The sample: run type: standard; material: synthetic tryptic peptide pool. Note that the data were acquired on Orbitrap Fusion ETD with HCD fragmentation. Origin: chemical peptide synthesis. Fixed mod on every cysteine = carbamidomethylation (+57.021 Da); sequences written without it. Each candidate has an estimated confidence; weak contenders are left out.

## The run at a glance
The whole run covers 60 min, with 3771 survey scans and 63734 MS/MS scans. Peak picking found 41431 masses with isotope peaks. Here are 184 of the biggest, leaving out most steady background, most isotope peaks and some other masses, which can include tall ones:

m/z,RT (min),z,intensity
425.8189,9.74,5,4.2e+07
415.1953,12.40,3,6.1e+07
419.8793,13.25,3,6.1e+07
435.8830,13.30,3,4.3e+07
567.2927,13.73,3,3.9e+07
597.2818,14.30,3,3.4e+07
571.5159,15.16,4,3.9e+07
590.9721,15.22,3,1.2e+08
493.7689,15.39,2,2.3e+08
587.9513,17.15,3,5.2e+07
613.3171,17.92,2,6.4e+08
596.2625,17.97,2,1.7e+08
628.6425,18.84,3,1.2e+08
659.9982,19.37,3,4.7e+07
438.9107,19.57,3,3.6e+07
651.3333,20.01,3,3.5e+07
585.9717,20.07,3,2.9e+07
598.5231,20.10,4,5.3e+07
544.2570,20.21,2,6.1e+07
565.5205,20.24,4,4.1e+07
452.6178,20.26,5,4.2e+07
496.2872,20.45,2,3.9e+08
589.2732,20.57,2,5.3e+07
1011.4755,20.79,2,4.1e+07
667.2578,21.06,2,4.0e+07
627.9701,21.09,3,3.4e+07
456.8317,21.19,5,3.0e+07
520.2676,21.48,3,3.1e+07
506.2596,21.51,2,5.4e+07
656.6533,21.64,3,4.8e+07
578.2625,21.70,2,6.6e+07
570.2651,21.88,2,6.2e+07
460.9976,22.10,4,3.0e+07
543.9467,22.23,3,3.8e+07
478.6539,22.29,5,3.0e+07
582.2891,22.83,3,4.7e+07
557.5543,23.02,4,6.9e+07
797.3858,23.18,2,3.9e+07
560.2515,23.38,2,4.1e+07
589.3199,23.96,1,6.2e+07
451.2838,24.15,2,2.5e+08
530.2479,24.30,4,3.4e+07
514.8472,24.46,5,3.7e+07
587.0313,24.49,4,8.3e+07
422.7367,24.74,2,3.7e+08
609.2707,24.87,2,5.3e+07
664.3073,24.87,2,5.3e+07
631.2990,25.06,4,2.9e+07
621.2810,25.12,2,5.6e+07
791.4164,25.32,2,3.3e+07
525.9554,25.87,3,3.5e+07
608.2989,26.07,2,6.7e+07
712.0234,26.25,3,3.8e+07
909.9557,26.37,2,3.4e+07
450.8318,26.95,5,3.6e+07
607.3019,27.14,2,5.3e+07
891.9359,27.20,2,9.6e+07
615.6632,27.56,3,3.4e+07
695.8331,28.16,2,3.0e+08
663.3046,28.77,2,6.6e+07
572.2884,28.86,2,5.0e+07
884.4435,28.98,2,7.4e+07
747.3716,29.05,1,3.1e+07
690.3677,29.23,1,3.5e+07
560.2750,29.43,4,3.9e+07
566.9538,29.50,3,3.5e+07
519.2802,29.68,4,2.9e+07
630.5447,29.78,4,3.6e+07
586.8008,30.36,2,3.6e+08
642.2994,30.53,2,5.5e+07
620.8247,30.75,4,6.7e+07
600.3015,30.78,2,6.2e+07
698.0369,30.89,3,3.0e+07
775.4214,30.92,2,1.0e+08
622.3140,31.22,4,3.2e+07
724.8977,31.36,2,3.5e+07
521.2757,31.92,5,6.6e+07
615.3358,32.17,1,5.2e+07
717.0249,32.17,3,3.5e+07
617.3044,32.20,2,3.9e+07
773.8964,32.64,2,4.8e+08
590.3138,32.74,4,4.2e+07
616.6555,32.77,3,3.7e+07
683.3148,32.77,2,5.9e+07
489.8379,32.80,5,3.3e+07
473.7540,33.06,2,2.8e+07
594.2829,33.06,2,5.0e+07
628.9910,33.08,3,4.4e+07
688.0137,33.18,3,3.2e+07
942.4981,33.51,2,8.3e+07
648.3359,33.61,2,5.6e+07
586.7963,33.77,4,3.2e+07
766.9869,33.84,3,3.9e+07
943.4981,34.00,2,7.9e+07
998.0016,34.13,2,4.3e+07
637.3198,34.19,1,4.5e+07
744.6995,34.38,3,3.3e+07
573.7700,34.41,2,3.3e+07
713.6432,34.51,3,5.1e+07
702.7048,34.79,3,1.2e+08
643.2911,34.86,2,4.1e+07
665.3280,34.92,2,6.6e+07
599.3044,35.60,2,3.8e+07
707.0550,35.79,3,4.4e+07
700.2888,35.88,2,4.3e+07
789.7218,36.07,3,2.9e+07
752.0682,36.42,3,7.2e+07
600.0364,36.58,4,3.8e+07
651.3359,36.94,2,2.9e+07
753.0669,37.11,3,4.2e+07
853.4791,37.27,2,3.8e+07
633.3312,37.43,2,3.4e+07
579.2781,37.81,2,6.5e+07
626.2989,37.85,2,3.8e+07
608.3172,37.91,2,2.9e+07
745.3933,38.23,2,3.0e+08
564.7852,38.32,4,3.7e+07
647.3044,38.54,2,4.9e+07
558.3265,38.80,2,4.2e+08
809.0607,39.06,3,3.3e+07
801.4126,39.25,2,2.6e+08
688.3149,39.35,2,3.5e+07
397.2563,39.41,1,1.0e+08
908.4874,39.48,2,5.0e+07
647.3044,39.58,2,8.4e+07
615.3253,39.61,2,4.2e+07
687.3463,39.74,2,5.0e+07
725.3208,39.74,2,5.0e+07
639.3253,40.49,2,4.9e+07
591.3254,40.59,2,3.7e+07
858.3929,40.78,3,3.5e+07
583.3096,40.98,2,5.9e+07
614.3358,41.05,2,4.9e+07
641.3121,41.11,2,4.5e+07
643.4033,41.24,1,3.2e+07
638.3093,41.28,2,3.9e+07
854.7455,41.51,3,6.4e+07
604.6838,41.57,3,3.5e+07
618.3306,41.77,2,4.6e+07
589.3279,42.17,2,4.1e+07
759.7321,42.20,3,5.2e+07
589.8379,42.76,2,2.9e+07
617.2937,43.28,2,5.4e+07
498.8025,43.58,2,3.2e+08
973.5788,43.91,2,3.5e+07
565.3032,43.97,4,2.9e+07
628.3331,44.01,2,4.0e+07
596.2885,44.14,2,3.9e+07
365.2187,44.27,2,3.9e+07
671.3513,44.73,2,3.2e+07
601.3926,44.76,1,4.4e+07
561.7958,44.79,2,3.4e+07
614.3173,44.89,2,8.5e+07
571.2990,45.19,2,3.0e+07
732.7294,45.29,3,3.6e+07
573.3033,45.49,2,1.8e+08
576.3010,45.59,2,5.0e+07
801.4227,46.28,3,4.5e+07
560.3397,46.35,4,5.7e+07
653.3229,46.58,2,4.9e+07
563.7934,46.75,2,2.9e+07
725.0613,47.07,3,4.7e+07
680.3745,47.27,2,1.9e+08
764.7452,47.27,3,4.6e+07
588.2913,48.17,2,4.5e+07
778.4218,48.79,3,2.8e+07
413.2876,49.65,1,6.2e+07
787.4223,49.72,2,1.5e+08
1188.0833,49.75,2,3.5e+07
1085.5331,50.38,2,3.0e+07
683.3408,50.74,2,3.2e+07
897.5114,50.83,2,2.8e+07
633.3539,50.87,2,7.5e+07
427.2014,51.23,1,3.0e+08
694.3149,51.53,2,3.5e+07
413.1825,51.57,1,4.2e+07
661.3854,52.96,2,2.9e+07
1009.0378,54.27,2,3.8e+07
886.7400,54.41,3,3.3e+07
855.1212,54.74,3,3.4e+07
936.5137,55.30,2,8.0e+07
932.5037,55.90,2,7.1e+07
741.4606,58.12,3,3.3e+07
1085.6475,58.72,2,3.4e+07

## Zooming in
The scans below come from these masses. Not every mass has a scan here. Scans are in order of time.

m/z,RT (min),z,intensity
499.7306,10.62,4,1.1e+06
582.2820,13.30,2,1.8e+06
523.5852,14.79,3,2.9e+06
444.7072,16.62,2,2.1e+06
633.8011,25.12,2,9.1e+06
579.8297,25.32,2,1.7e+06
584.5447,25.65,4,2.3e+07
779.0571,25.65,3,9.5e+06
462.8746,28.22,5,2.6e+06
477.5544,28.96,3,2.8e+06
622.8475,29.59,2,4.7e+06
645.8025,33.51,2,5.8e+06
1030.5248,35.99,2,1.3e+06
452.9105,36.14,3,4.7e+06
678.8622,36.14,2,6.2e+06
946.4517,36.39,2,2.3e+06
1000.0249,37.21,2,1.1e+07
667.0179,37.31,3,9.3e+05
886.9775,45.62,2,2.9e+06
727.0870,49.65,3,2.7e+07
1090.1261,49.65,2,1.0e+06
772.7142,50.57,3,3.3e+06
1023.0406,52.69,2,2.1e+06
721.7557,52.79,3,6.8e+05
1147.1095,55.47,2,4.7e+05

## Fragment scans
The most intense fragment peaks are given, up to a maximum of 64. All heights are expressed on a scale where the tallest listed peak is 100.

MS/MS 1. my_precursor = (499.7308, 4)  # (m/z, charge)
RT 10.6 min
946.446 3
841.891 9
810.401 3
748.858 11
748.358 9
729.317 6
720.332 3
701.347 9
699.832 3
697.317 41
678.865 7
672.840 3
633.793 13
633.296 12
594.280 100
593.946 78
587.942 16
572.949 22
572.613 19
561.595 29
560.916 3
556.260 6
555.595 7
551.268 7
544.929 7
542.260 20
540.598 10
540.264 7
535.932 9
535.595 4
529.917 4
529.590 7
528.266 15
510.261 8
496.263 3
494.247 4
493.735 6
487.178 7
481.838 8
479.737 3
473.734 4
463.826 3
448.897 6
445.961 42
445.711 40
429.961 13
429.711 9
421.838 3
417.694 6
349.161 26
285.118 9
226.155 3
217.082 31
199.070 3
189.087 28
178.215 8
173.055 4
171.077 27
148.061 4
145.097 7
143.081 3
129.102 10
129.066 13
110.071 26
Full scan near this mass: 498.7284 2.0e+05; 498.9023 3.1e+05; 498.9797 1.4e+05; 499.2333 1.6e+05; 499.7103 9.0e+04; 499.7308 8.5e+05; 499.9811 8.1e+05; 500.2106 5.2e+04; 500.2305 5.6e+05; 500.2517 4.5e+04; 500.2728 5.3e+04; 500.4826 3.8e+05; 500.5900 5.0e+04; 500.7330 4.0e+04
What each peak is: y(1) at 148.061, y(2) at 285.118, y(4) at 487.178, y(6) at 697.317, y(6)^2 at 349.161, y(7)^2 at 417.694, y(12)^2 at 729.317, y(14)^2 at 841.891, y(14)^3 at 561.595, y(15)^3 at 593.946, y(15)^4 at 445.711, b(2) at 217.082, b(2)-H2O at 199.070, a(2) at 189.087, imm(H) at 110.071, y(15)^4 iso1 at 445.961, y(15)^3 iso1 at 594.280
Assignment: TDPPKTHM[Oxidation]THHPISDHE
Estimated probability: 99%
Lower-ranked matches: n/a

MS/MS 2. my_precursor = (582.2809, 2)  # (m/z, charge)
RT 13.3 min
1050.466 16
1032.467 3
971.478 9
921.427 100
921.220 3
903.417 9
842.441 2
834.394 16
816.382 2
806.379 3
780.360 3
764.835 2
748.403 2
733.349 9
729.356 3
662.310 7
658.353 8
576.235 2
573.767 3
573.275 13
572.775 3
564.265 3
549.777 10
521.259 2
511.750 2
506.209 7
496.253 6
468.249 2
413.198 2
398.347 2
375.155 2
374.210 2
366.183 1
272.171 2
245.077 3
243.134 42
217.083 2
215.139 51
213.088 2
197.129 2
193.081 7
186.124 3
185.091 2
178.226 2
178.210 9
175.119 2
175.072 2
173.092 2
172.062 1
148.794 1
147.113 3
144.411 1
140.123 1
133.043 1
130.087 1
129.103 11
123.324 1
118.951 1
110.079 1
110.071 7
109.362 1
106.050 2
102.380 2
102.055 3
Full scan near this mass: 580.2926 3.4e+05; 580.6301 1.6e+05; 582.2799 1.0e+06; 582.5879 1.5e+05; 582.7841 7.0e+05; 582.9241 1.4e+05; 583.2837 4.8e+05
What each peak is: y(1) at 106.050, y(2) at 193.081, y(5) at 506.209, y(6) at 662.310, y(7) at 733.349, y(8) at 834.394, y(9) at 921.427, y(10) at 1050.466, b(2) at 243.134, b(6) at 658.353, b(8) at 842.441, b(9) at 971.478, y(2)-H2O at 175.072, y(8)-H2O at 816.382, y(9)-H2O at 903.417, y(10)-H2O at 1032.467, a(2) at 215.139, p-H2O^2 at 573.275, p-NH3^2 at 573.767, int TA at 173.092, int PS at 185.091, int ES at 217.083, imm(E) at 102.055
Assignment: LESTARPSESS
Estimated probability: 99%
Lower-ranked matches: n/a

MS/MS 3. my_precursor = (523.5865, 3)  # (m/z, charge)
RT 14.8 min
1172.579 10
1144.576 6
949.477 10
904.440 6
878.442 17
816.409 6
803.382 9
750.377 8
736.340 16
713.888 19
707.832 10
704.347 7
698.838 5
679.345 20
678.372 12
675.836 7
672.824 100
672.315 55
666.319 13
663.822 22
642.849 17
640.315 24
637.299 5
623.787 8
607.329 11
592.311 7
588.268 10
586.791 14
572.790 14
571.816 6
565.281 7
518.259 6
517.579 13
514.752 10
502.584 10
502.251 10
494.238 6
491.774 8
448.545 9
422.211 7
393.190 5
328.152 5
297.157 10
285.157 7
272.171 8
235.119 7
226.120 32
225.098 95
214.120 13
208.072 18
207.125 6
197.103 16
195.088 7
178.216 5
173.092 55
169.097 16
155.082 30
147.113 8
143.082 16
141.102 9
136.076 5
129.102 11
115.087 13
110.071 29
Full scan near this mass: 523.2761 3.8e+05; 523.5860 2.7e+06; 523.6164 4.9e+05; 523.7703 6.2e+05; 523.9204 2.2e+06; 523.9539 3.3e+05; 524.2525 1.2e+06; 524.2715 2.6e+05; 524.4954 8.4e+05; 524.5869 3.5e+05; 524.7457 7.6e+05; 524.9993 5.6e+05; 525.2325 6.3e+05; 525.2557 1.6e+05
What each peak is: y(2) at 173.092, y(5) at 494.238, y(6) at 565.281, y(7) at 666.319, y(8) at 803.382, y(9) at 904.440, y(13)^2 at 672.824, b(2) at 225.098, b(13)^2 at 698.838, y(2)-H2O at 155.082, y(8)-H2O^2 at 393.190, y(13)-H2O^2 at 663.822, a(2) at 197.103, p-H2O^3 at 517.579, int HP-CO at 207.125, int HP at 235.119, int PET at 328.152, int PETLTH at 679.345, imm(H) at 110.071
Assignment: SHPETLTHTASPHPG
Estimated probability: 99%
Lower-ranked matches: n/a

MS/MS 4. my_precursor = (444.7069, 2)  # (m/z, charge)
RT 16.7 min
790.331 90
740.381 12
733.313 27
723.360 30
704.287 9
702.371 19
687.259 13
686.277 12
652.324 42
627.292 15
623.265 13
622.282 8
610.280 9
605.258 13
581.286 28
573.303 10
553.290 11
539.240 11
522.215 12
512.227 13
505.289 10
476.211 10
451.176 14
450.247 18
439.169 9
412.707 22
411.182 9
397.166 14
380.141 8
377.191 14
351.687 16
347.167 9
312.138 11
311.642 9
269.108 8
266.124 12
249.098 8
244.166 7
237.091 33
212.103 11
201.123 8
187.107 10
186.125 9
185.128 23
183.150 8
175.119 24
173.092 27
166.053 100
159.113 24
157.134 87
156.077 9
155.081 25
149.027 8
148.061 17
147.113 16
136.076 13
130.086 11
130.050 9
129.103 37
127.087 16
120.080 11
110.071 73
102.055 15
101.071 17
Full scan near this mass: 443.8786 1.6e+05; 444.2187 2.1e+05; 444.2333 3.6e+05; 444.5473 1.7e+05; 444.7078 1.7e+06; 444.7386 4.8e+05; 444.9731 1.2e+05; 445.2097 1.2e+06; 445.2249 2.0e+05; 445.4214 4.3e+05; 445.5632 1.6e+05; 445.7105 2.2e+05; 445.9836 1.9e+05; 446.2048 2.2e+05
What each peak is: y(1) at 166.053, y(2) at 237.091, y(4) at 439.169, y(6) at 704.287, b(2) at 185.128, b(4) at 450.247, b(5) at 581.286, b(6) at 652.324, b(7) at 723.360, y(1)-CH4SO at 102.055, y(2)-CH4SO at 173.092, y(5)-CH4SO at 512.227, y(6)-NH3 at 687.259, a(2) at 157.134, a(5) at 553.290, p-CH4SO^2 at 412.707, int QHM at 397.166, int HMAA at 411.182, imm(Q) at 101.071, imm(H) at 110.071
Assignment: ALQHMAAM[Oxidation]
Estimated probability: 99%
Lower-ranked matches: n/a

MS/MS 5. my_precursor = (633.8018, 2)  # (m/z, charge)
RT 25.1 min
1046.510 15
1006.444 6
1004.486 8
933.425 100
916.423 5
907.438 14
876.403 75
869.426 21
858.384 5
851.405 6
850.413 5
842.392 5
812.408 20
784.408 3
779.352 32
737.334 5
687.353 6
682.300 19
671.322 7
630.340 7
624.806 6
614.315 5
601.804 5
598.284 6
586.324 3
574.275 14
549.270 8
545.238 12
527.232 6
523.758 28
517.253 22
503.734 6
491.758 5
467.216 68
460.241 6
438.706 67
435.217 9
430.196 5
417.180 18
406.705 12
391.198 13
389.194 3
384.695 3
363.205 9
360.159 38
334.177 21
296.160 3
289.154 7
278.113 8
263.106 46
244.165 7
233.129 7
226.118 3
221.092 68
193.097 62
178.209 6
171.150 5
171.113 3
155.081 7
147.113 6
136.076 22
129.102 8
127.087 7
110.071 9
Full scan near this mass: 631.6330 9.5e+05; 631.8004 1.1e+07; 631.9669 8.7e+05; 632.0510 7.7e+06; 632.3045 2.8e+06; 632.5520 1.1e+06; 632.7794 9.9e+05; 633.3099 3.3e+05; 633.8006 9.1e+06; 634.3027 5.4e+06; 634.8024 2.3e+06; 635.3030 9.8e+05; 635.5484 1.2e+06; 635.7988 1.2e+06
What each peak is: y(2) at 263.106, y(3) at 360.159, y(4) at 417.180, y(5) at 545.238, y(6) at 682.300, y(7) at 779.352, y(8) at 876.403, y(8)^2 at 438.706, y(9) at 933.425, y(9)^2 at 467.216, y(10) at 1046.510, y(10)^2 at 523.758, b(2) at 221.092, b(3) at 334.177, b(4) at 391.198, b(8) at 850.413, b(9) at 907.438, b(10) at 1004.486, y(3)-CH4SO at 296.160, y(8)-CH4SO at 812.408, y(8)-CH4SO^2 at 406.705, y(8)-NH3^2 at 430.196, y(9)-CH4SO at 869.426, y(9)-CH4SO^2 at 435.217, y(10)-CH4SO^2 at 491.758, a(2) at 193.097, a(4) at 363.205, p-CH4SO^2 at 601.804, int GP-CO at 127.087, int GP at 155.081, int LG at 171.113, int GPPH at 389.194, int PPHQG at 517.253, imm(H) at 110.071, imm(Y) at 136.076
Assignment: GYLGPPHQGPPM[Oxidation]
Estimated probability: 99%
Lower-ranked matches: n/a

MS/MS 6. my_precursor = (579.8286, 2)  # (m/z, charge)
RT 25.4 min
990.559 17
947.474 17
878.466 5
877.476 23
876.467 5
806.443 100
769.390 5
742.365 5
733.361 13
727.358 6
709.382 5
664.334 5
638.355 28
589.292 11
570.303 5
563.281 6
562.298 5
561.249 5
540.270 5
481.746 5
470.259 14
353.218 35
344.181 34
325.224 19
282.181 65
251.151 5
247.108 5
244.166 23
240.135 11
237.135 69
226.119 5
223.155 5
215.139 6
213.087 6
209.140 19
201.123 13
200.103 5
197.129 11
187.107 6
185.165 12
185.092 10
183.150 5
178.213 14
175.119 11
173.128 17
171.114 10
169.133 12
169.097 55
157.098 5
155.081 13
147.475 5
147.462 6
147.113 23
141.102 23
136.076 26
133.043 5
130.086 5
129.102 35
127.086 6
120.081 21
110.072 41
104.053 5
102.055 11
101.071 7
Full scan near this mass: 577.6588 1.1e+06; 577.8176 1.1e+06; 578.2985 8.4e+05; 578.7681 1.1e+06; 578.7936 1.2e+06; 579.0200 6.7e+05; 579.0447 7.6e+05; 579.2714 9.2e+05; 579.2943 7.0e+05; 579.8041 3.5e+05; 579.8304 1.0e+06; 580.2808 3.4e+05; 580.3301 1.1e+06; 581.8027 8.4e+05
What each peak is: y(1) at 147.113, y(2) at 244.166, y(4) at 470.259, y(6) at 638.355, y(7) at 709.382, y(8) at 806.443, y(9) at 877.476, y(10) at 990.559, b(2) at 169.097, b(3) at 282.181, b(4) at 353.218, y(1)-H2O at 129.102, y(1)-NH3 at 130.086, a(2) at 141.102, a(4) at 325.224, int APA at 240.135, int PAPAPE at 563.281, imm(E) at 102.055, y(9) iso1 at 878.466
Assignment: PALAPAPAPEPK
Estimated probability: 99%
Lower-ranked matches: n/a

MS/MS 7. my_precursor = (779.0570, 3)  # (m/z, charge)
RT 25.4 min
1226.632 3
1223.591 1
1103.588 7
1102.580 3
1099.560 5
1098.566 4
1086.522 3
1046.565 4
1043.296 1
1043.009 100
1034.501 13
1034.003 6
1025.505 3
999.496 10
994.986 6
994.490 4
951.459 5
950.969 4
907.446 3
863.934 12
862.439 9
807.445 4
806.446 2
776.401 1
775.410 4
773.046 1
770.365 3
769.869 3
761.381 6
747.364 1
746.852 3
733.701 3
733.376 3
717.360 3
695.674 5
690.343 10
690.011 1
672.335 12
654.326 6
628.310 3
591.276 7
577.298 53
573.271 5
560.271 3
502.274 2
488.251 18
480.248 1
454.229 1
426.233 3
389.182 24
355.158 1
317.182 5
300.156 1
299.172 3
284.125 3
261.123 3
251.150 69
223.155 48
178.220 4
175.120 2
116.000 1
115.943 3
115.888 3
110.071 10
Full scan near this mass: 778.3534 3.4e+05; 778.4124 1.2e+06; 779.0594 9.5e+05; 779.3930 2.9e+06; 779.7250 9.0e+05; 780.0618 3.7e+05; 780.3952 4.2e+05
What each peak is: y(1) at 175.120, y(5) at 502.274, y(8) at 775.410, y(9) at 862.439, y(10) at 999.496, y(11) at 1098.566, y(12) at 1226.632, y(16)^2 at 863.934, y(17)^2 at 907.446, y(18)^2 at 950.969, y(19)^2 at 994.490, y(20)^2 at 1043.009, y(20)^3 at 695.674, y(21)^2 at 1099.560, y(21)^3 at 733.376, b(2) at 251.150, y(20)-H2O^2 at 1034.003, y(20)-NH3^2 at 1034.501, a(2) at 223.155, p-H2O^3 at 773.046, imm(H) at 110.071, y(21)^3 iso1 at 733.701, y(8) iso1 at 776.401, y(18)^2 iso1 at 951.459, y(19)^2 iso1 at 994.986
Assignment: HLPSSSPFQQQVHSSSVNAAAR
Estimated probability: 99%
Lower-ranked matches: n/a

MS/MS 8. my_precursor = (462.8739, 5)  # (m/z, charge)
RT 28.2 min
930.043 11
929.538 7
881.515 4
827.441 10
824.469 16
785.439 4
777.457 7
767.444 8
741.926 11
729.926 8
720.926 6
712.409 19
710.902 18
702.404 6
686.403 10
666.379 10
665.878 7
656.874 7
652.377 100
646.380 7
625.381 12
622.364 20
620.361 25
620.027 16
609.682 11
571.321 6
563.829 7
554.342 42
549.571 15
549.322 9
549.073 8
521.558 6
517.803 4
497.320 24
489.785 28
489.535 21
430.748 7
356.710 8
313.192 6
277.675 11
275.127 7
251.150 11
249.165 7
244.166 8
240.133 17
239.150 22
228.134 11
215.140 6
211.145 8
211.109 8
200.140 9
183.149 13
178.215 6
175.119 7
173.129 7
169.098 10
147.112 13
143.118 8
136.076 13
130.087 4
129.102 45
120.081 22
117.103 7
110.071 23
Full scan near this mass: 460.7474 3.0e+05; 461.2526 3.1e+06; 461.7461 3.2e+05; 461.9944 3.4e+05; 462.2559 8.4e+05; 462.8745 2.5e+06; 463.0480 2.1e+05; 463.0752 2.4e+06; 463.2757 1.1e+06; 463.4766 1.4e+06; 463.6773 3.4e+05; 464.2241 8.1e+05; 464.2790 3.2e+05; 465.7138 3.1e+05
What each peak is: y(1) at 147.112, y(2) at 244.166, y(4) at 497.320, y(4)^2 at 249.165, y(5) at 554.342, y(5)^2 at 277.675, y(6) at 625.381, y(6)^2 at 313.192, y(7) at 712.409, y(7)^2 at 356.710, y(8) at 827.441, y(13)^2 at 710.902, y(14)^2 at 767.444, y(15)^2 at 824.469, y(17)^2 at 929.538, y(17)^3 at 620.027, y(18)^3 at 652.377, b(2) at 228.134, b(7) at 777.457, y(1)-H2O at 129.102, y(1)-NH3 at 130.087, y(13)-NH3^2 at 702.404, b(2)-NH3 at 211.109, a(2) at 200.140, int PL-CO at 183.149, int PL at 211.145, y(17)^3 iso1 at 620.361, y(17)^2 iso1 at 930.043
Assignment: VQKPPLNIQRPLVDSAGPRPK
Estimated probability: 99%
Lower-ranked matches: n/a

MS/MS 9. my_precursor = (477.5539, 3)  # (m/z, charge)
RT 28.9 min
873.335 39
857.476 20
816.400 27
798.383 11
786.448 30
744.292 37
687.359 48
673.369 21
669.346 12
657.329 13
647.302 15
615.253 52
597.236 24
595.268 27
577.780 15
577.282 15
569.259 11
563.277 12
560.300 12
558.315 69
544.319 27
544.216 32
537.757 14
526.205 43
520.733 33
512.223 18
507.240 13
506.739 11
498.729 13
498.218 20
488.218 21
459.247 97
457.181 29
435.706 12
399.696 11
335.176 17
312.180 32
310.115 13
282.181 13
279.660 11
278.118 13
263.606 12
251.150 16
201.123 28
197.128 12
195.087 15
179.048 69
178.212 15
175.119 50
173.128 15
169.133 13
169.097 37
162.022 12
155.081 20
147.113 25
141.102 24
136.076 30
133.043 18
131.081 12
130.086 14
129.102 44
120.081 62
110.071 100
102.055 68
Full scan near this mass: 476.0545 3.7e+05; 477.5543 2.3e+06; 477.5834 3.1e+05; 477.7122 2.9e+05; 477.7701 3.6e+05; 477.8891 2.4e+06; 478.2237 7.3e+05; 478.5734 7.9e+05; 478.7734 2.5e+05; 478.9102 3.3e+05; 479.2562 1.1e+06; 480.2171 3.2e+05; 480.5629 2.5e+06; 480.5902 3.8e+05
What each peak is: y(1) at 175.119, y(2) at 312.180, y(3) at 459.247, y(4) at 558.315, y(4)^2 at 279.660, y(5) at 687.359, y(6) at 816.400, y(11)^2 at 647.302, b(2) at 195.087, b(3) at 310.115, b(4) at 457.181, b(5) at 544.216, b(6) at 615.253, b(7) at 744.292, b(8) at 873.335, y(5)-H2O at 669.346, y(5)-H2O^2 at 335.176, y(6)-H2O at 798.383, y(6)-H2O^2 at 399.696, y(7)-NH3^2 at 435.706, b(5)-H2O at 526.205, b(5)-H2O^2 at 263.606, b(6)-H2O at 597.236, imm(E) at 102.055, imm(H) at 110.071, imm(F) at 120.081
Assignment: HGDFSAEEVFHR
Estimated probability: 99%
Lower-ranked matches: n/a

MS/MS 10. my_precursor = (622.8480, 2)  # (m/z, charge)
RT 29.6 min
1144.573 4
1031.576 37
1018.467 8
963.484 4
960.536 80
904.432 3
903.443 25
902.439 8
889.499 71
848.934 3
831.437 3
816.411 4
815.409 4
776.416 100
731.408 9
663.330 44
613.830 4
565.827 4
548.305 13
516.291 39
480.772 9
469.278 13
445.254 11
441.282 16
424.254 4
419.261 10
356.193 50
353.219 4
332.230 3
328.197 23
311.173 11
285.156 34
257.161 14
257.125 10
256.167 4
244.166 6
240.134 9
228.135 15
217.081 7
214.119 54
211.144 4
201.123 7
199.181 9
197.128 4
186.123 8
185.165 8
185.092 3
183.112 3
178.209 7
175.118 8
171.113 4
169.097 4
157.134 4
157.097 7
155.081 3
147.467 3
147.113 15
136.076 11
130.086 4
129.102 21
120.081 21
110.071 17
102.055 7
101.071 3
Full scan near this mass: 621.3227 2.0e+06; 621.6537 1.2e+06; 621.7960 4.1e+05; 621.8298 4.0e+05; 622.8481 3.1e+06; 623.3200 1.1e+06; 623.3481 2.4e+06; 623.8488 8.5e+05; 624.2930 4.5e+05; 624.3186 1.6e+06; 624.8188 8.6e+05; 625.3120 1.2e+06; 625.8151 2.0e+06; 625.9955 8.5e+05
What each peak is: y(1) at 147.113, y(3) at 332.230, y(4) at 419.261, y(5) at 548.305, y(6) at 663.330, y(7) at 776.416, y(8) at 889.499, y(8)^2 at 445.254, y(9) at 960.536, y(9)^2 at 480.772, y(10) at 1031.576, y(10)^2 at 516.291, b(2) at 214.119, b(3) at 285.156, b(4) at 356.193, b(5) at 469.278, y(1)-H2O at 129.102, y(1)-NH3 at 130.086, a(2) at 186.123, a(3) at 257.161, a(4) at 328.197, a(5) at 441.282, int ES at 217.081, int AAI at 256.167, int NAA at 257.125, imm(E) at 102.055
Assignment: VNAAILDESGKK
Estimated probability: 99%
Lower-ranked matches: n/a

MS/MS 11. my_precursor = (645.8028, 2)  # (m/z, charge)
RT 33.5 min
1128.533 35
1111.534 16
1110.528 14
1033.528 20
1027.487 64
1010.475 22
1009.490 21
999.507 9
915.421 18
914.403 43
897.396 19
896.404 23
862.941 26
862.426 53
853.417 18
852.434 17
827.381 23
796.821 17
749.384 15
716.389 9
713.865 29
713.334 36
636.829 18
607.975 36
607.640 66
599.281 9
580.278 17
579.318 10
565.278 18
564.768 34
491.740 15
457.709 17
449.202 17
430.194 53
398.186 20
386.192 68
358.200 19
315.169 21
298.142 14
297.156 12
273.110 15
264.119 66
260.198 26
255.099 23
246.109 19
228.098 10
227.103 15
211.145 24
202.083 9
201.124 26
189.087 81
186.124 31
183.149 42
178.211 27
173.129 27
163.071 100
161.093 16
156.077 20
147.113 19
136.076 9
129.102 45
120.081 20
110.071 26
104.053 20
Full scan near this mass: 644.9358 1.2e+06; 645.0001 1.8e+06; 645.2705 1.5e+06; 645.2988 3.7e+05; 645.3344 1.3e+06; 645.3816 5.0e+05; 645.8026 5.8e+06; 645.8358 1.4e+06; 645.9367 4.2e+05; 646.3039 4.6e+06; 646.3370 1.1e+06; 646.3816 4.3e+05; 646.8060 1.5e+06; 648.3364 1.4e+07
What each peak is: y(2) at 163.071, y(3) at 264.119, b(2) at 186.124, b(3) at 315.169, b(4) at 430.194, b(6) at 713.334, b(7) at 827.381, b(8) at 914.403, b(8)^2 at 457.709, b(9) at 1027.487, b(10) at 1128.533, b(10)^2 at 564.768, y(3)-H2O at 246.109, b(3)-H2O at 297.156, b(3)-NH3 at 298.142, b(8)-H2O at 896.404, b(9)-H2O at 1009.490, b(10)-H2O at 1110.528, b(11)-H2O^2 at 599.281, int TS-CO at 161.093, int SI-CO at 173.129, int TS at 189.087, int SI at 201.124, int NS at 202.083, int PWN at 398.186, b(10)^2 iso1 at 565.278, b(8)-H2O iso1 at 897.396, b(8) iso1 at 915.421, b(10)-H2O iso1 at 1111.534
Assignment: GKEDPWNSITSG
Estimated probability: 99%
Lower-ranked matches: n/a

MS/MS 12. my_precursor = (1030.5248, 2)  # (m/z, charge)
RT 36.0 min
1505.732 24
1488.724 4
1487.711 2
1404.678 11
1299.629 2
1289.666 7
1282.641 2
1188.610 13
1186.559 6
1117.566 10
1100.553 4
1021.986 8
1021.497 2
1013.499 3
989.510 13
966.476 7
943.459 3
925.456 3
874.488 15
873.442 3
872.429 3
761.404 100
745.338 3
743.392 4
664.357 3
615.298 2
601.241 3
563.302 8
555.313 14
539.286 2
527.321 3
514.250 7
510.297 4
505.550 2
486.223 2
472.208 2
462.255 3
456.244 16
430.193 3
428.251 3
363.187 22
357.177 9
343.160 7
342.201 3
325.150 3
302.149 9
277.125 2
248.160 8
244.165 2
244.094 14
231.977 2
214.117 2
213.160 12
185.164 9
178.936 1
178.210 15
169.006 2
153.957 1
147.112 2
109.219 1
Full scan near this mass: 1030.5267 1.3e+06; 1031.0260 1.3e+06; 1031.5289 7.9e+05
What each peak is: y(1) at 147.112, y(2) at 248.160, y(3) at 363.187, y(4) at 462.255, y(5) at 563.302, y(6) at 664.357, y(7) at 761.404, y(8) at 874.488, y(9) at 989.510, y(10) at 1117.566, y(11) at 1188.610, y(12) at 1289.666, y(13) at 1404.678, y(14) at 1505.732, b(2) at 213.160, b(3) at 342.201, b(4) at 456.244, b(5) at 555.313, b(8) at 872.429, b(9) at 943.459, b(11) at 1186.559, b(12) at 1299.629, y(7)-H2O at 743.392, y(10)-NH3 at 1100.553, y(14)-H2O at 1487.711, y(14)-NH3 at 1488.724, b(9)-H2O at 925.456, a(2) at 185.164, a(4) at 428.251, a(5) at 527.321, int NV at 214.117, int EN at 244.094, int ENV-H2O at 325.150, int ENV at 343.160, int LEN at 357.177, int NVTD at 430.193, int PTTVD at 514.250, int PTTVDT at 615.298
Assignment: VLENVTDTAQDIPTTVDTK
Estimated probability: 99%
Lower-ranked matches: n/a

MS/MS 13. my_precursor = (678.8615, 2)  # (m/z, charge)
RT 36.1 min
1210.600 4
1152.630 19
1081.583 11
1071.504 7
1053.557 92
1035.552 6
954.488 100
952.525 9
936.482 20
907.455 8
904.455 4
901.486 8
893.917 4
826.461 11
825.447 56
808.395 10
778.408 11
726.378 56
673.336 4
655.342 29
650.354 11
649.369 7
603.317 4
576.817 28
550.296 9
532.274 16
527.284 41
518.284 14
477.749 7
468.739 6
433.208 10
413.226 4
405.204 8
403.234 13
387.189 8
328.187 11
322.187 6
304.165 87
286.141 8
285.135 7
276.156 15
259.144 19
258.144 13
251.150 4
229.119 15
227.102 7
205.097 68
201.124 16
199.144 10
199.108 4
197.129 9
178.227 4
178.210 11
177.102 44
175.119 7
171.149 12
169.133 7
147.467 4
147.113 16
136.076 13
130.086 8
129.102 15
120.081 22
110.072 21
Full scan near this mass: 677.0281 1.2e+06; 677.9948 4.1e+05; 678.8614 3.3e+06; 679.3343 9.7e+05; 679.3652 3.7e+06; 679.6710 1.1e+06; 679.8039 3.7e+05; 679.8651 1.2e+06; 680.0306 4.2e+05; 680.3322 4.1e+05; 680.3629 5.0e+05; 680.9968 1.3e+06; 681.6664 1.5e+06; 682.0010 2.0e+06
What each peak is: y(1) at 147.113, y(2) at 276.156, y(4) at 518.284, y(5) at 655.342, y(6) at 726.378, y(7) at 825.447, y(7)^2 at 413.226, y(8) at 954.488, y(8)^2 at 477.749, y(9) at 1053.557, y(9)^2 at 527.284, y(10) at 1152.630, y(10)^2 at 576.817, y(11)^2 at 650.354, b(2) at 205.097, b(3) at 304.165, b(4) at 403.234, b(5) at 532.274, b(9) at 952.525, b(11) at 1210.600, y(1)-H2O at 129.102, y(1)-NH3 at 130.086, y(2)-H2O at 258.144, y(3)-H2O at 387.189, y(8)-H2O at 936.482, y(8)-H2O^2 at 468.739, y(9)-H2O at 1035.552, a(2) at 177.102, int VV-CO at 171.149, int VV at 199.144, int VE-CO at 201.124, int VE at 229.119, int HL at 251.150, int AHL at 322.187, int VVE at 328.187, imm(H) at 110.072, imm(F) at 120.081, y(7) iso1 at 826.461
Assignment: GFVVEVAHLEEK
Estimated probability: 99%
Lower-ranked matches: n/a

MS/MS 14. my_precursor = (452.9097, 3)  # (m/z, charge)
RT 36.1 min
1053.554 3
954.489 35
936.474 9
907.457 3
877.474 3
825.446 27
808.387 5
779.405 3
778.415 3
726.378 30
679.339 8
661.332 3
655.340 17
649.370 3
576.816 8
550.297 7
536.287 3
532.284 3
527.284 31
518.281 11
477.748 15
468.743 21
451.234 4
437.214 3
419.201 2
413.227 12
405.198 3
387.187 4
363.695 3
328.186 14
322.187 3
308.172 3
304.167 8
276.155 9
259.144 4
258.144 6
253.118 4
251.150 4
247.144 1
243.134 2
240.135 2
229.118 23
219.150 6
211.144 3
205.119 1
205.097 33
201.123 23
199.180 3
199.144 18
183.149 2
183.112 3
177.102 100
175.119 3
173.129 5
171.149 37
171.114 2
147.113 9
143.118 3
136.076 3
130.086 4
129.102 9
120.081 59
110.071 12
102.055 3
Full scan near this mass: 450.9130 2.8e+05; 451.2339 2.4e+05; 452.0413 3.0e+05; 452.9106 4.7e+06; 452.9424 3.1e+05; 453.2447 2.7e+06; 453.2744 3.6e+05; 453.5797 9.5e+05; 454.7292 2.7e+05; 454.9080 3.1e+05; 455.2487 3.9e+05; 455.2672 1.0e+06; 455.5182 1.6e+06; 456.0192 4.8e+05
Same neutral mass as scan 13, at another charge and at about the same time. The peaks in common include that scan's y(6), y(7), y(7)^2, y(8), y(8)^2, y(9), y(9)^2 and y(10)^2.
What each peak is: y(1) at 147.113, y(2) at 276.155, y(3) at 405.198, y(4) at 518.281, y(5) at 655.340, y(6) at 726.378, y(6)^2 at 363.695, y(7) at 825.446, y(7)^2 at 413.227, y(8) at 954.489, y(8)^2 at 477.748, y(9) at 1053.554, y(9)^2 at 527.284, y(10)^2 at 576.816, b(2) at 205.097, b(3) at 304.167, y(1)-H2O at 129.102, y(1)-NH3 at 130.086, y(2)-H2O at 258.144, y(3)-H2O at 387.187, y(8)-H2O at 936.474, y(8)-H2O^2 at 468.743, a(2) at 177.102, int VA-CO at 143.118, int VA at 171.114, int VV-CO at 171.149, int VV at 199.144, int VE-CO at 201.123, int FV-CO at 219.150, int VE at 229.118, int LE at 243.134, int FV at 247.144, int HL at 251.150, int VAH at 308.172, int AHL at 322.187, int VVE at 328.186, int EVAH at 437.214, int AHLE at 451.234, imm(E) at 102.055, imm(H) at 110.071, imm(F) at 120.081
Assignment: GFVVEVAHLEEK
Estimated probability: 99%
Lower-ranked matches: n/a

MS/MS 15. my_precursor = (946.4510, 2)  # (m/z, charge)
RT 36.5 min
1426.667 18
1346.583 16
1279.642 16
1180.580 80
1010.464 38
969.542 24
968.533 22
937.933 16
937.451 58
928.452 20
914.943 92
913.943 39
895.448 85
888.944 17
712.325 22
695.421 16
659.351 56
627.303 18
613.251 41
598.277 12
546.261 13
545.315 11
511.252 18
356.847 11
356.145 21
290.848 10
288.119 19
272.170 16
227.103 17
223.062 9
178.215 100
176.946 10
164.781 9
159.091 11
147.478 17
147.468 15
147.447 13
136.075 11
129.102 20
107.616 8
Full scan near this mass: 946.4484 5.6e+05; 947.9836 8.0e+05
What each peak is: y(4) at 511.252, y(5) at 598.277, y(8) at 895.448, y(9) at 1010.464, y(11) at 1180.580, y(12) at 1279.642, b(2) at 227.103, b(3) at 356.145, b(5) at 613.251, b(6) at 712.325, y(1)-H2O at 129.102, y(16)-H2O^2 at 888.944, p-H2O^2 at 937.451, p-NH3^2 at 937.933, imm(Y) at 136.075
Assignment: PEEQEVGIDPLSSYSNK
Estimated probability: 99%
Lower-ranked matches: n/a

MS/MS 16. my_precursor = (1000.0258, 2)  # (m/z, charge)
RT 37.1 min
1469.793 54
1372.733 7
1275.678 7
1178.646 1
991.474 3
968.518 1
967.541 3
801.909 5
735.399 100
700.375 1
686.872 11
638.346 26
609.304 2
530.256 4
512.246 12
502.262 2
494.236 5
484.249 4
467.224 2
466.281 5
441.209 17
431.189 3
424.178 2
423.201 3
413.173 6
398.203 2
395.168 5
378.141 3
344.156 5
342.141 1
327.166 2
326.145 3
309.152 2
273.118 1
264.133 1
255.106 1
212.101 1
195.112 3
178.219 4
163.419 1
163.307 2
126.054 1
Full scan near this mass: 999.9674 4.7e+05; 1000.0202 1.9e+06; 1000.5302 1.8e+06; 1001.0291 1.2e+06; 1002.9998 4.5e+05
What each peak is: y(4) at 466.281, y(6) at 700.375, y(9) at 967.541, y(11) at 1178.646, y(12) at 1275.678, y(12)^2 at 638.346, y(13) at 1372.733, y(13)^2 at 686.872, y(14) at 1469.793, y(14)^2 at 735.399, b(4) at 273.118, b(5) at 344.156, b(6) at 431.189, b(7) at 530.256, b(4)-H2O at 255.106, b(5)-H2O at 326.145, b(6)-H2O at 413.173, b(7)-H2O at 512.246, b(8)-H2O at 609.304, a(7) at 502.262, int PP at 195.112, int PN at 212.101, int PPN at 309.152
Assignment: SAGGASVPPPPNPAVSFPPPR
Estimated probability: 99%
Lower-ranked matches: n/a

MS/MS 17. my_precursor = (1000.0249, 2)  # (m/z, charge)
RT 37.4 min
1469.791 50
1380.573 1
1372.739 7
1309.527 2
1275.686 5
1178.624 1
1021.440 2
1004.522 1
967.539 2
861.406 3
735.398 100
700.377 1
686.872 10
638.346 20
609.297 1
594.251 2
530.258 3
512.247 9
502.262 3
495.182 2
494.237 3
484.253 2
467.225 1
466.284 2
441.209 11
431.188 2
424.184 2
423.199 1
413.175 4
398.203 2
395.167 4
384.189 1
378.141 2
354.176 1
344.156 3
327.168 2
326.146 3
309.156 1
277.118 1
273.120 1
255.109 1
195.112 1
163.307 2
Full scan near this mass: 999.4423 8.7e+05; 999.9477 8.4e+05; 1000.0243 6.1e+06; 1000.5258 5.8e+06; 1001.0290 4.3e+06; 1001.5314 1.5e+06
The same precursor as scan 16 and at about the same time. Shared peaks include that scan's y(9), y(11), y(12), y(12)^2, y(13), y(13)^2, y(14) and y(14)^2.
What each peak is: y(6) at 700.377, y(9) at 967.539, y(11) at 1178.624, y(12) at 1275.686, y(12)^2 at 638.346, y(13) at 1372.739, y(13)^2 at 686.872, y(14) at 1469.791, y(14)^2 at 735.398, b(4) at 273.120, b(5) at 344.156, b(6) at 431.188, b(7) at 530.258, b(4)-H2O at 255.109, b(5)-H2O at 326.146, b(6)-H2O at 413.175, b(7)-H2O at 512.247, b(8)-H2O at 609.297, a(7) at 502.262, int PP at 195.112, int PPN at 309.156
Assignment: SAGGASVPPPPNPAVSFPPPR
Estimated probability: 99%
Lower-ranked matches: n/a

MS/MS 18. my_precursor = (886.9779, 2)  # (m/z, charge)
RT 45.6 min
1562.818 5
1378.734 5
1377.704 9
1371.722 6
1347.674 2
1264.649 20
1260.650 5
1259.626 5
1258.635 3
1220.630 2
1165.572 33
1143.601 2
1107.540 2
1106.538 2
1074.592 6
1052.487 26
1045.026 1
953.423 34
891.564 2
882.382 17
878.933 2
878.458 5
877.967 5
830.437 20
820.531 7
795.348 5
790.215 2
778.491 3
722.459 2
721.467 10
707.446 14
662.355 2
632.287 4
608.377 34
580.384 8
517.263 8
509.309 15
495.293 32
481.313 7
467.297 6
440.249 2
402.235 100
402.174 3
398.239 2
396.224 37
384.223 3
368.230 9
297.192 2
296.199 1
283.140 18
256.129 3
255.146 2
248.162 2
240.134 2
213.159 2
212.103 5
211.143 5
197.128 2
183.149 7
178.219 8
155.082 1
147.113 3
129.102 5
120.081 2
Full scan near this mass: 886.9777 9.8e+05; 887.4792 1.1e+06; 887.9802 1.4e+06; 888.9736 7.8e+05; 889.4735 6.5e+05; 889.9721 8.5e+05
What each peak is: y(1) at 147.113, y(2) at 248.162, y(4) at 402.235, y(5) at 517.263, y(6) at 632.287, y(7) at 795.348, y(8) at 882.382, y(9) at 953.423, y(10) at 1052.487, y(11) at 1165.572, y(12) at 1264.649, y(13) at 1377.704, y(16) at 1562.818, y(17)^2 at 830.437, b(2) at 211.143, b(5) at 396.224, b(6) at 509.309, b(7) at 608.377, b(8) at 721.467, b(9) at 820.531, b(10) at 891.564, b(14) at 1371.722, y(1)-H2O at 129.102, y(4)-H2O at 384.223, a(2) at 183.149, a(5) at 368.230, a(6) at 481.313, a(7) at 580.384, p-H2O^2 at 877.967, p-NH3^2 at 878.458, int PG at 155.082, int PGG at 212.103, int LV at 213.159, int PGT at 256.129, int PGGA at 283.140, int PGGALV at 495.293, b(8) iso1 at 722.459
Assignment: IPGGALVLVASYDDPGTK
Estimated probability: 99%
Lower-ranked matches: n/a

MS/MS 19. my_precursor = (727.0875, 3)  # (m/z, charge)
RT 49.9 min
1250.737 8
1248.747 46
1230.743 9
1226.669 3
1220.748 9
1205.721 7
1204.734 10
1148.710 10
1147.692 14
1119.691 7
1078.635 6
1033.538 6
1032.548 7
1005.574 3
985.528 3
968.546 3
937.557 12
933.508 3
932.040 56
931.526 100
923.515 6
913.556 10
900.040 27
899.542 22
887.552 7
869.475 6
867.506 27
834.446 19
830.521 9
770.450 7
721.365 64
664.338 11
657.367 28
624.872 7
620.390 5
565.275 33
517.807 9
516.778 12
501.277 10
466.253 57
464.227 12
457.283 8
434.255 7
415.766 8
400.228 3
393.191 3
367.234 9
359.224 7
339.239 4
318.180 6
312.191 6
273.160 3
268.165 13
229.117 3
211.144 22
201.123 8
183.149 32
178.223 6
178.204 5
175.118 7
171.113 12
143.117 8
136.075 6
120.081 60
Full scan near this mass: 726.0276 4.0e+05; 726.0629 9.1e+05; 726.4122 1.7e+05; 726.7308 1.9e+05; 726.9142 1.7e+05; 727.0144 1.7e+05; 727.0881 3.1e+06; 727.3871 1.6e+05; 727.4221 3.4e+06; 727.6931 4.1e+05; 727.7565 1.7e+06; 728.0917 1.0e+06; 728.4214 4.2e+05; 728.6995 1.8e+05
What each peak is: y(1) at 175.118, y(3) at 393.191, y(4) at 464.227, y(5) at 565.275, y(6) at 664.338, y(7) at 721.365, y(8) at 834.446, y(9)^2 at 466.253, y(10) at 1032.548, y(10)^2 at 516.778, b(2) at 171.113, b(3) at 318.180, b(9) at 937.557, b(10)^2 at 517.807, b(11) at 1147.692, b(12) at 1248.747, b(12)^2 at 624.872, y(4)-CH4SO at 400.228, y(5)-CH4SO at 501.277, y(7)-CH4SO at 657.367, y(8)-CH4SO at 770.450, y(9)-CH4SO at 867.506, y(9)-CH4SO^2 at 434.255, y(10)-CH4SO at 968.546, b(12)-H2O at 1230.743, a(2) at 143.117, a(11) at 1119.691, a(12) at 1220.748, int PL-CO at 183.149, int VT at 201.123, int PL at 211.144, int PIG at 268.165, int PIT at 312.191, int PIGV at 367.234, int PGVRPL at 620.390, imm(F) at 120.081, y(10) iso1 at 1033.538, b(11) iso1 at 1148.710
Assignment: GLFPGVRPLPITPIGVTAAM[Oxidation]R
Estimated probability: 99%
Lower-ranked matches: n/a

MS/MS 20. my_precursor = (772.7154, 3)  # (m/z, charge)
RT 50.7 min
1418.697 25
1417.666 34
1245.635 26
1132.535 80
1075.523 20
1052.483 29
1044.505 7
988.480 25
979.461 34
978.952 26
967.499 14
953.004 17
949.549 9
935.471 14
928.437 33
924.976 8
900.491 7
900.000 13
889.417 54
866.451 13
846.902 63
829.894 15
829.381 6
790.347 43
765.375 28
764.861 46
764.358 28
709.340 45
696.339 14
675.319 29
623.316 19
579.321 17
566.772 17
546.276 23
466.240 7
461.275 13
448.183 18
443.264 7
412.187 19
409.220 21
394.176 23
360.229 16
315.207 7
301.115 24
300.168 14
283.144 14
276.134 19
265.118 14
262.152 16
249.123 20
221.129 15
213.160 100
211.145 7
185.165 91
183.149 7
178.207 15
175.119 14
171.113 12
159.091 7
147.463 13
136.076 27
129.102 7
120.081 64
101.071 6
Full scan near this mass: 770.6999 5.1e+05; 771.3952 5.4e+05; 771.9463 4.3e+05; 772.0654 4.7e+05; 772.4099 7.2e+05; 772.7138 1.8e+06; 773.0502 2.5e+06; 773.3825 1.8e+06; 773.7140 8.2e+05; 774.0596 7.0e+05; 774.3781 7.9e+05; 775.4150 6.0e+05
What each peak is: y(1) at 175.119, y(2) at 262.152, y(3) at 409.220, y(4) at 546.276, y(5) at 675.319, y(6) at 790.347, y(7) at 889.417, y(8) at 988.480, y(9) at 1075.523, y(10) at 1132.535, y(10)^2 at 566.772, y(11) at 1245.635, y(11)^2 at 623.316, y(13) at 1417.666, y(13)^2 at 709.340, y(15)^2 at 846.902, y(16)^2 at 928.437, y(17)^2 at 978.952, y(18)^2 at 1052.483, b(2) at 213.160, b(3) at 360.229, b(4) at 461.275, y(14)-H2O^2 at 764.358, y(14)-NH3^2 at 764.861, b(4)-H2O at 443.264, a(2) at 185.165, int IG at 171.113, int FT-CO at 221.129, int FT at 249.123, int TY at 265.118, int FQ at 276.134, int QGD at 301.115, int FTY-H2O at 394.176, int FTY at 412.187, int FQGD at 448.183, imm(Q) at 101.071, imm(F) at 120.081, imm(Y) at 136.076, y(14)-NH3^2 iso1 at 765.375, y(17)^2 iso1 at 979.461
Assignment: VLFTYFQGDIGSVVDEHFSR
Estimated probability: 99%
Lower-ranked matches: n/a

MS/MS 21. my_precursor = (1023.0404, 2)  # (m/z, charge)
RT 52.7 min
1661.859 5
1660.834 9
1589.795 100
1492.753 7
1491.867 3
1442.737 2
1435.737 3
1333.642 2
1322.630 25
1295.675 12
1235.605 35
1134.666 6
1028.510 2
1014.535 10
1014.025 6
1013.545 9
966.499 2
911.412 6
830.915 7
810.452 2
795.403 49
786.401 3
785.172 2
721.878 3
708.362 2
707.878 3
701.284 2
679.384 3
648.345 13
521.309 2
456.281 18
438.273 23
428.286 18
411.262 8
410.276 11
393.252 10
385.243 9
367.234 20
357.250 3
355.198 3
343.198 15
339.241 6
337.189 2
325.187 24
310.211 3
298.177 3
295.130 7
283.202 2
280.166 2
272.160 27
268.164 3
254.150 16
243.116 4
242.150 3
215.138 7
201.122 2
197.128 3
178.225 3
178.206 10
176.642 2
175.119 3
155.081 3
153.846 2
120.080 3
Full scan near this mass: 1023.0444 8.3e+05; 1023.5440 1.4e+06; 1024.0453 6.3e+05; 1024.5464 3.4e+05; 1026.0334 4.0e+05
What each peak is: y(2) at 295.130, y(6) at 701.284, y(8) at 911.412, y(11) at 1235.605, y(12) at 1322.630, y(13) at 1435.737, y(14) at 1492.753, y(15) at 1589.795, y(15)^2 at 795.403, y(16) at 1660.834, y(16)^2 at 830.915, b(3) at 272.160, b(4) at 385.243, b(5) at 456.281, b(12) at 1134.666, b(15) at 1491.867, y(15)-H2O^2 at 786.401, b(3)-H2O at 254.150, b(4)-H2O at 367.234, b(5)-H2O at 438.273, a(4) at 357.250, a(5) at 428.286, p-H2O^2 at 1014.025, p-NH3^2 at 1014.535, int PG at 155.081, int LT-H2O at 197.128, int LS at 201.122, int LT at 215.138, int PGL at 268.164, int LSP-H2O at 280.166, int LSP at 298.177, int PGLS at 355.198, imm(F) at 120.080, y(16) iso1 at 1661.859
Assignment: GLTLAPGLSPARPLFGSDFE
Estimated probability: 99%
Lower-ranked matches: n/a

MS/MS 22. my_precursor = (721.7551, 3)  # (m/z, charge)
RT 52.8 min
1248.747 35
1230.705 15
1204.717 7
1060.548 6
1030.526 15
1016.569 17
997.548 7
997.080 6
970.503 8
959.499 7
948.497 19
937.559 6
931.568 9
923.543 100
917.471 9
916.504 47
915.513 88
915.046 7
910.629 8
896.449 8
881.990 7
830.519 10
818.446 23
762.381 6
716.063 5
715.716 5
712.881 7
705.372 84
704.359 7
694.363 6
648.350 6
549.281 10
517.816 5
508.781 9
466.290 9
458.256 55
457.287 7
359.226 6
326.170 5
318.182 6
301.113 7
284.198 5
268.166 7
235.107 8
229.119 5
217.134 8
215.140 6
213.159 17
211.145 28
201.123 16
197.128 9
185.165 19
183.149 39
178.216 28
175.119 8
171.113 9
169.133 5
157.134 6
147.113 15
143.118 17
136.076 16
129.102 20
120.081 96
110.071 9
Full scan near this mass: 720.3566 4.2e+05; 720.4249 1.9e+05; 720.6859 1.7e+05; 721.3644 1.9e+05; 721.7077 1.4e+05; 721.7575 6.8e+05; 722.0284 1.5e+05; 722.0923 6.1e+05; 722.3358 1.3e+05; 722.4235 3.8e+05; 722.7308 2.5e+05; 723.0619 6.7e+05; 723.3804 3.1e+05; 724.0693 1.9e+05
Compared with scan 19, this peptide measures about 16.00 Da lighter. The peaks in common include that scan's b(2), b(3), b(9), b(10)^2, b(12) and y(1). Shifted by that mass, divided by the ion's charge: that scan's y(5) to 549.281, y(6) to 648.350, y(7) to 705.372, y(8) to 818.446, y(9)^2 to 458.256.
What each peak is: y(1) at 175.119, y(5) at 549.281, y(6) at 648.350, y(7) at 705.372, y(8) at 818.446, y(9) at 915.513, y(9)^2 at 458.256, y(10) at 1016.569, y(10)^2 at 508.781, y(18)^2 at 923.543, y(19)^2 at 997.080, b(2) at 171.113, b(3) at 318.182, b(9) at 937.559, b(10)^2 at 517.816, b(12) at 1248.747, a(2) at 143.118, int PL-CO at 183.149, int IT-H2O at 197.128, int VT at 201.123, int PL at 211.145, int IT at 215.140, int PIG at 268.166, imm(F) at 120.081, y(9) iso1 at 916.504
Assignment: GLFPGVRPLPITPIGVTAAMR
Estimated probability: 99%
Lower-ranked matches: n/a

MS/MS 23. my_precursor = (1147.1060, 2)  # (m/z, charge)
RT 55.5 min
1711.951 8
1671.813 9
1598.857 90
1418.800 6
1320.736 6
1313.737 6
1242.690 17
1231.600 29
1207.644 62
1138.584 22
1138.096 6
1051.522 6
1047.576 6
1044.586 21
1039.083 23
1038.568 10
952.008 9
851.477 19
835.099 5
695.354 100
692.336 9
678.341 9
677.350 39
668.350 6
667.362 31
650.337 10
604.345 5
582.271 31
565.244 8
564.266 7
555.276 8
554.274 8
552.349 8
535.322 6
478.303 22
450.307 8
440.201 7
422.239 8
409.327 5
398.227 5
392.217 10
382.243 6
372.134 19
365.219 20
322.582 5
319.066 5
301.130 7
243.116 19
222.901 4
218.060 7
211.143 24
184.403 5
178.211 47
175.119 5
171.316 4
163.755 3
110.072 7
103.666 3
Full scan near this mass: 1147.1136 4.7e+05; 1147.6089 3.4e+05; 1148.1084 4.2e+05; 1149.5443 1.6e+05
What each peak is: y(3) at 392.217, y(4) at 555.276, y(5) at 692.336, y(10) at 1242.690, y(11) at 1313.737, y(14) at 1598.857, y(15) at 1711.951, y(19)^2 at 1038.568, b(2) at 218.060, b(4) at 372.134, b(6) at 582.271, b(7) at 695.354, b(11) at 1051.522, b(6)-H2O at 564.266, b(7)-H2O at 677.350, b(20)-H2O^2 at 1047.576, a(6) at 554.274, a(7) at 667.362, p-H2O^2 at 1138.096, p-NH3^2 at 1138.584, int PL at 211.143, int HY at 301.130, int PGPL at 365.219, int PGPLL at 478.303, imm(H) at 110.072, b(7)-H2O iso1 at 678.341, y(19)^2 iso1 at 1039.083
Assignment: CGPGPLLPTSAPVLLQHYPLY
Estimated probability: 90%
Lower-ranked matches: n/a

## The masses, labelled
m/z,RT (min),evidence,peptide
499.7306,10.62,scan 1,TDPPKTHM[Oxidation]THHPISDHE
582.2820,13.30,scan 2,LESTARPSESS
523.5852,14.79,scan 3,SHPETLTHTASPHPG
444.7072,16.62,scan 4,ALQHMAAM[Oxidation]
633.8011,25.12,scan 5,GYLGPPHQGPPM[Oxidation]
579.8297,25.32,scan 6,PALAPAPAPEPK
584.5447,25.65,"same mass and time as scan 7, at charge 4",HLPSSSPFQQQVHSSSVNAAAR
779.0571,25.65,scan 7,HLPSSSPFQQQVHSSSVNAAAR
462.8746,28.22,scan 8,VQKPPLNIQRPLVDSAGPRPK
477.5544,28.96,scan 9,HGDFSAEEVFHR
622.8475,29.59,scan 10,VNAAILDESGKK
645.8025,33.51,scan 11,GKEDPWNSITSG
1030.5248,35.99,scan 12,VLENVTDTAQDIPTTVDTK
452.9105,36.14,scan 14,GFVVEVAHLEEK
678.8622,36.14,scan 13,GFVVEVAHLEEK
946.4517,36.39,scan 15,PEEQEVGIDPLSSYSNK
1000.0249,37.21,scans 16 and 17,SAGGASVPPPPNPAVSFPPPR
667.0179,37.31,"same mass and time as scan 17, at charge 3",SAGGASVPPPPNPAVSFPPPR
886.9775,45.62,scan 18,IPGGALVLVASYDDPGTK
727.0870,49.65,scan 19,GLFPGVRPLPITPIGVTAAM[Oxidation]R
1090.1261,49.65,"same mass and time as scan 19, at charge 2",GLFPGVRPLPITPIGVTAAM[Oxidation]R
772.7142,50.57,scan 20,VLFTYFQGDIGSVVDEHFSR
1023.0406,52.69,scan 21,GLTLAPGLSPARPLFGSDFE
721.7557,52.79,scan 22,GLFPGVRPLPITPIGVTAAMR
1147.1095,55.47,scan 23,CGPGPLLPTSAPVLLQHYPLY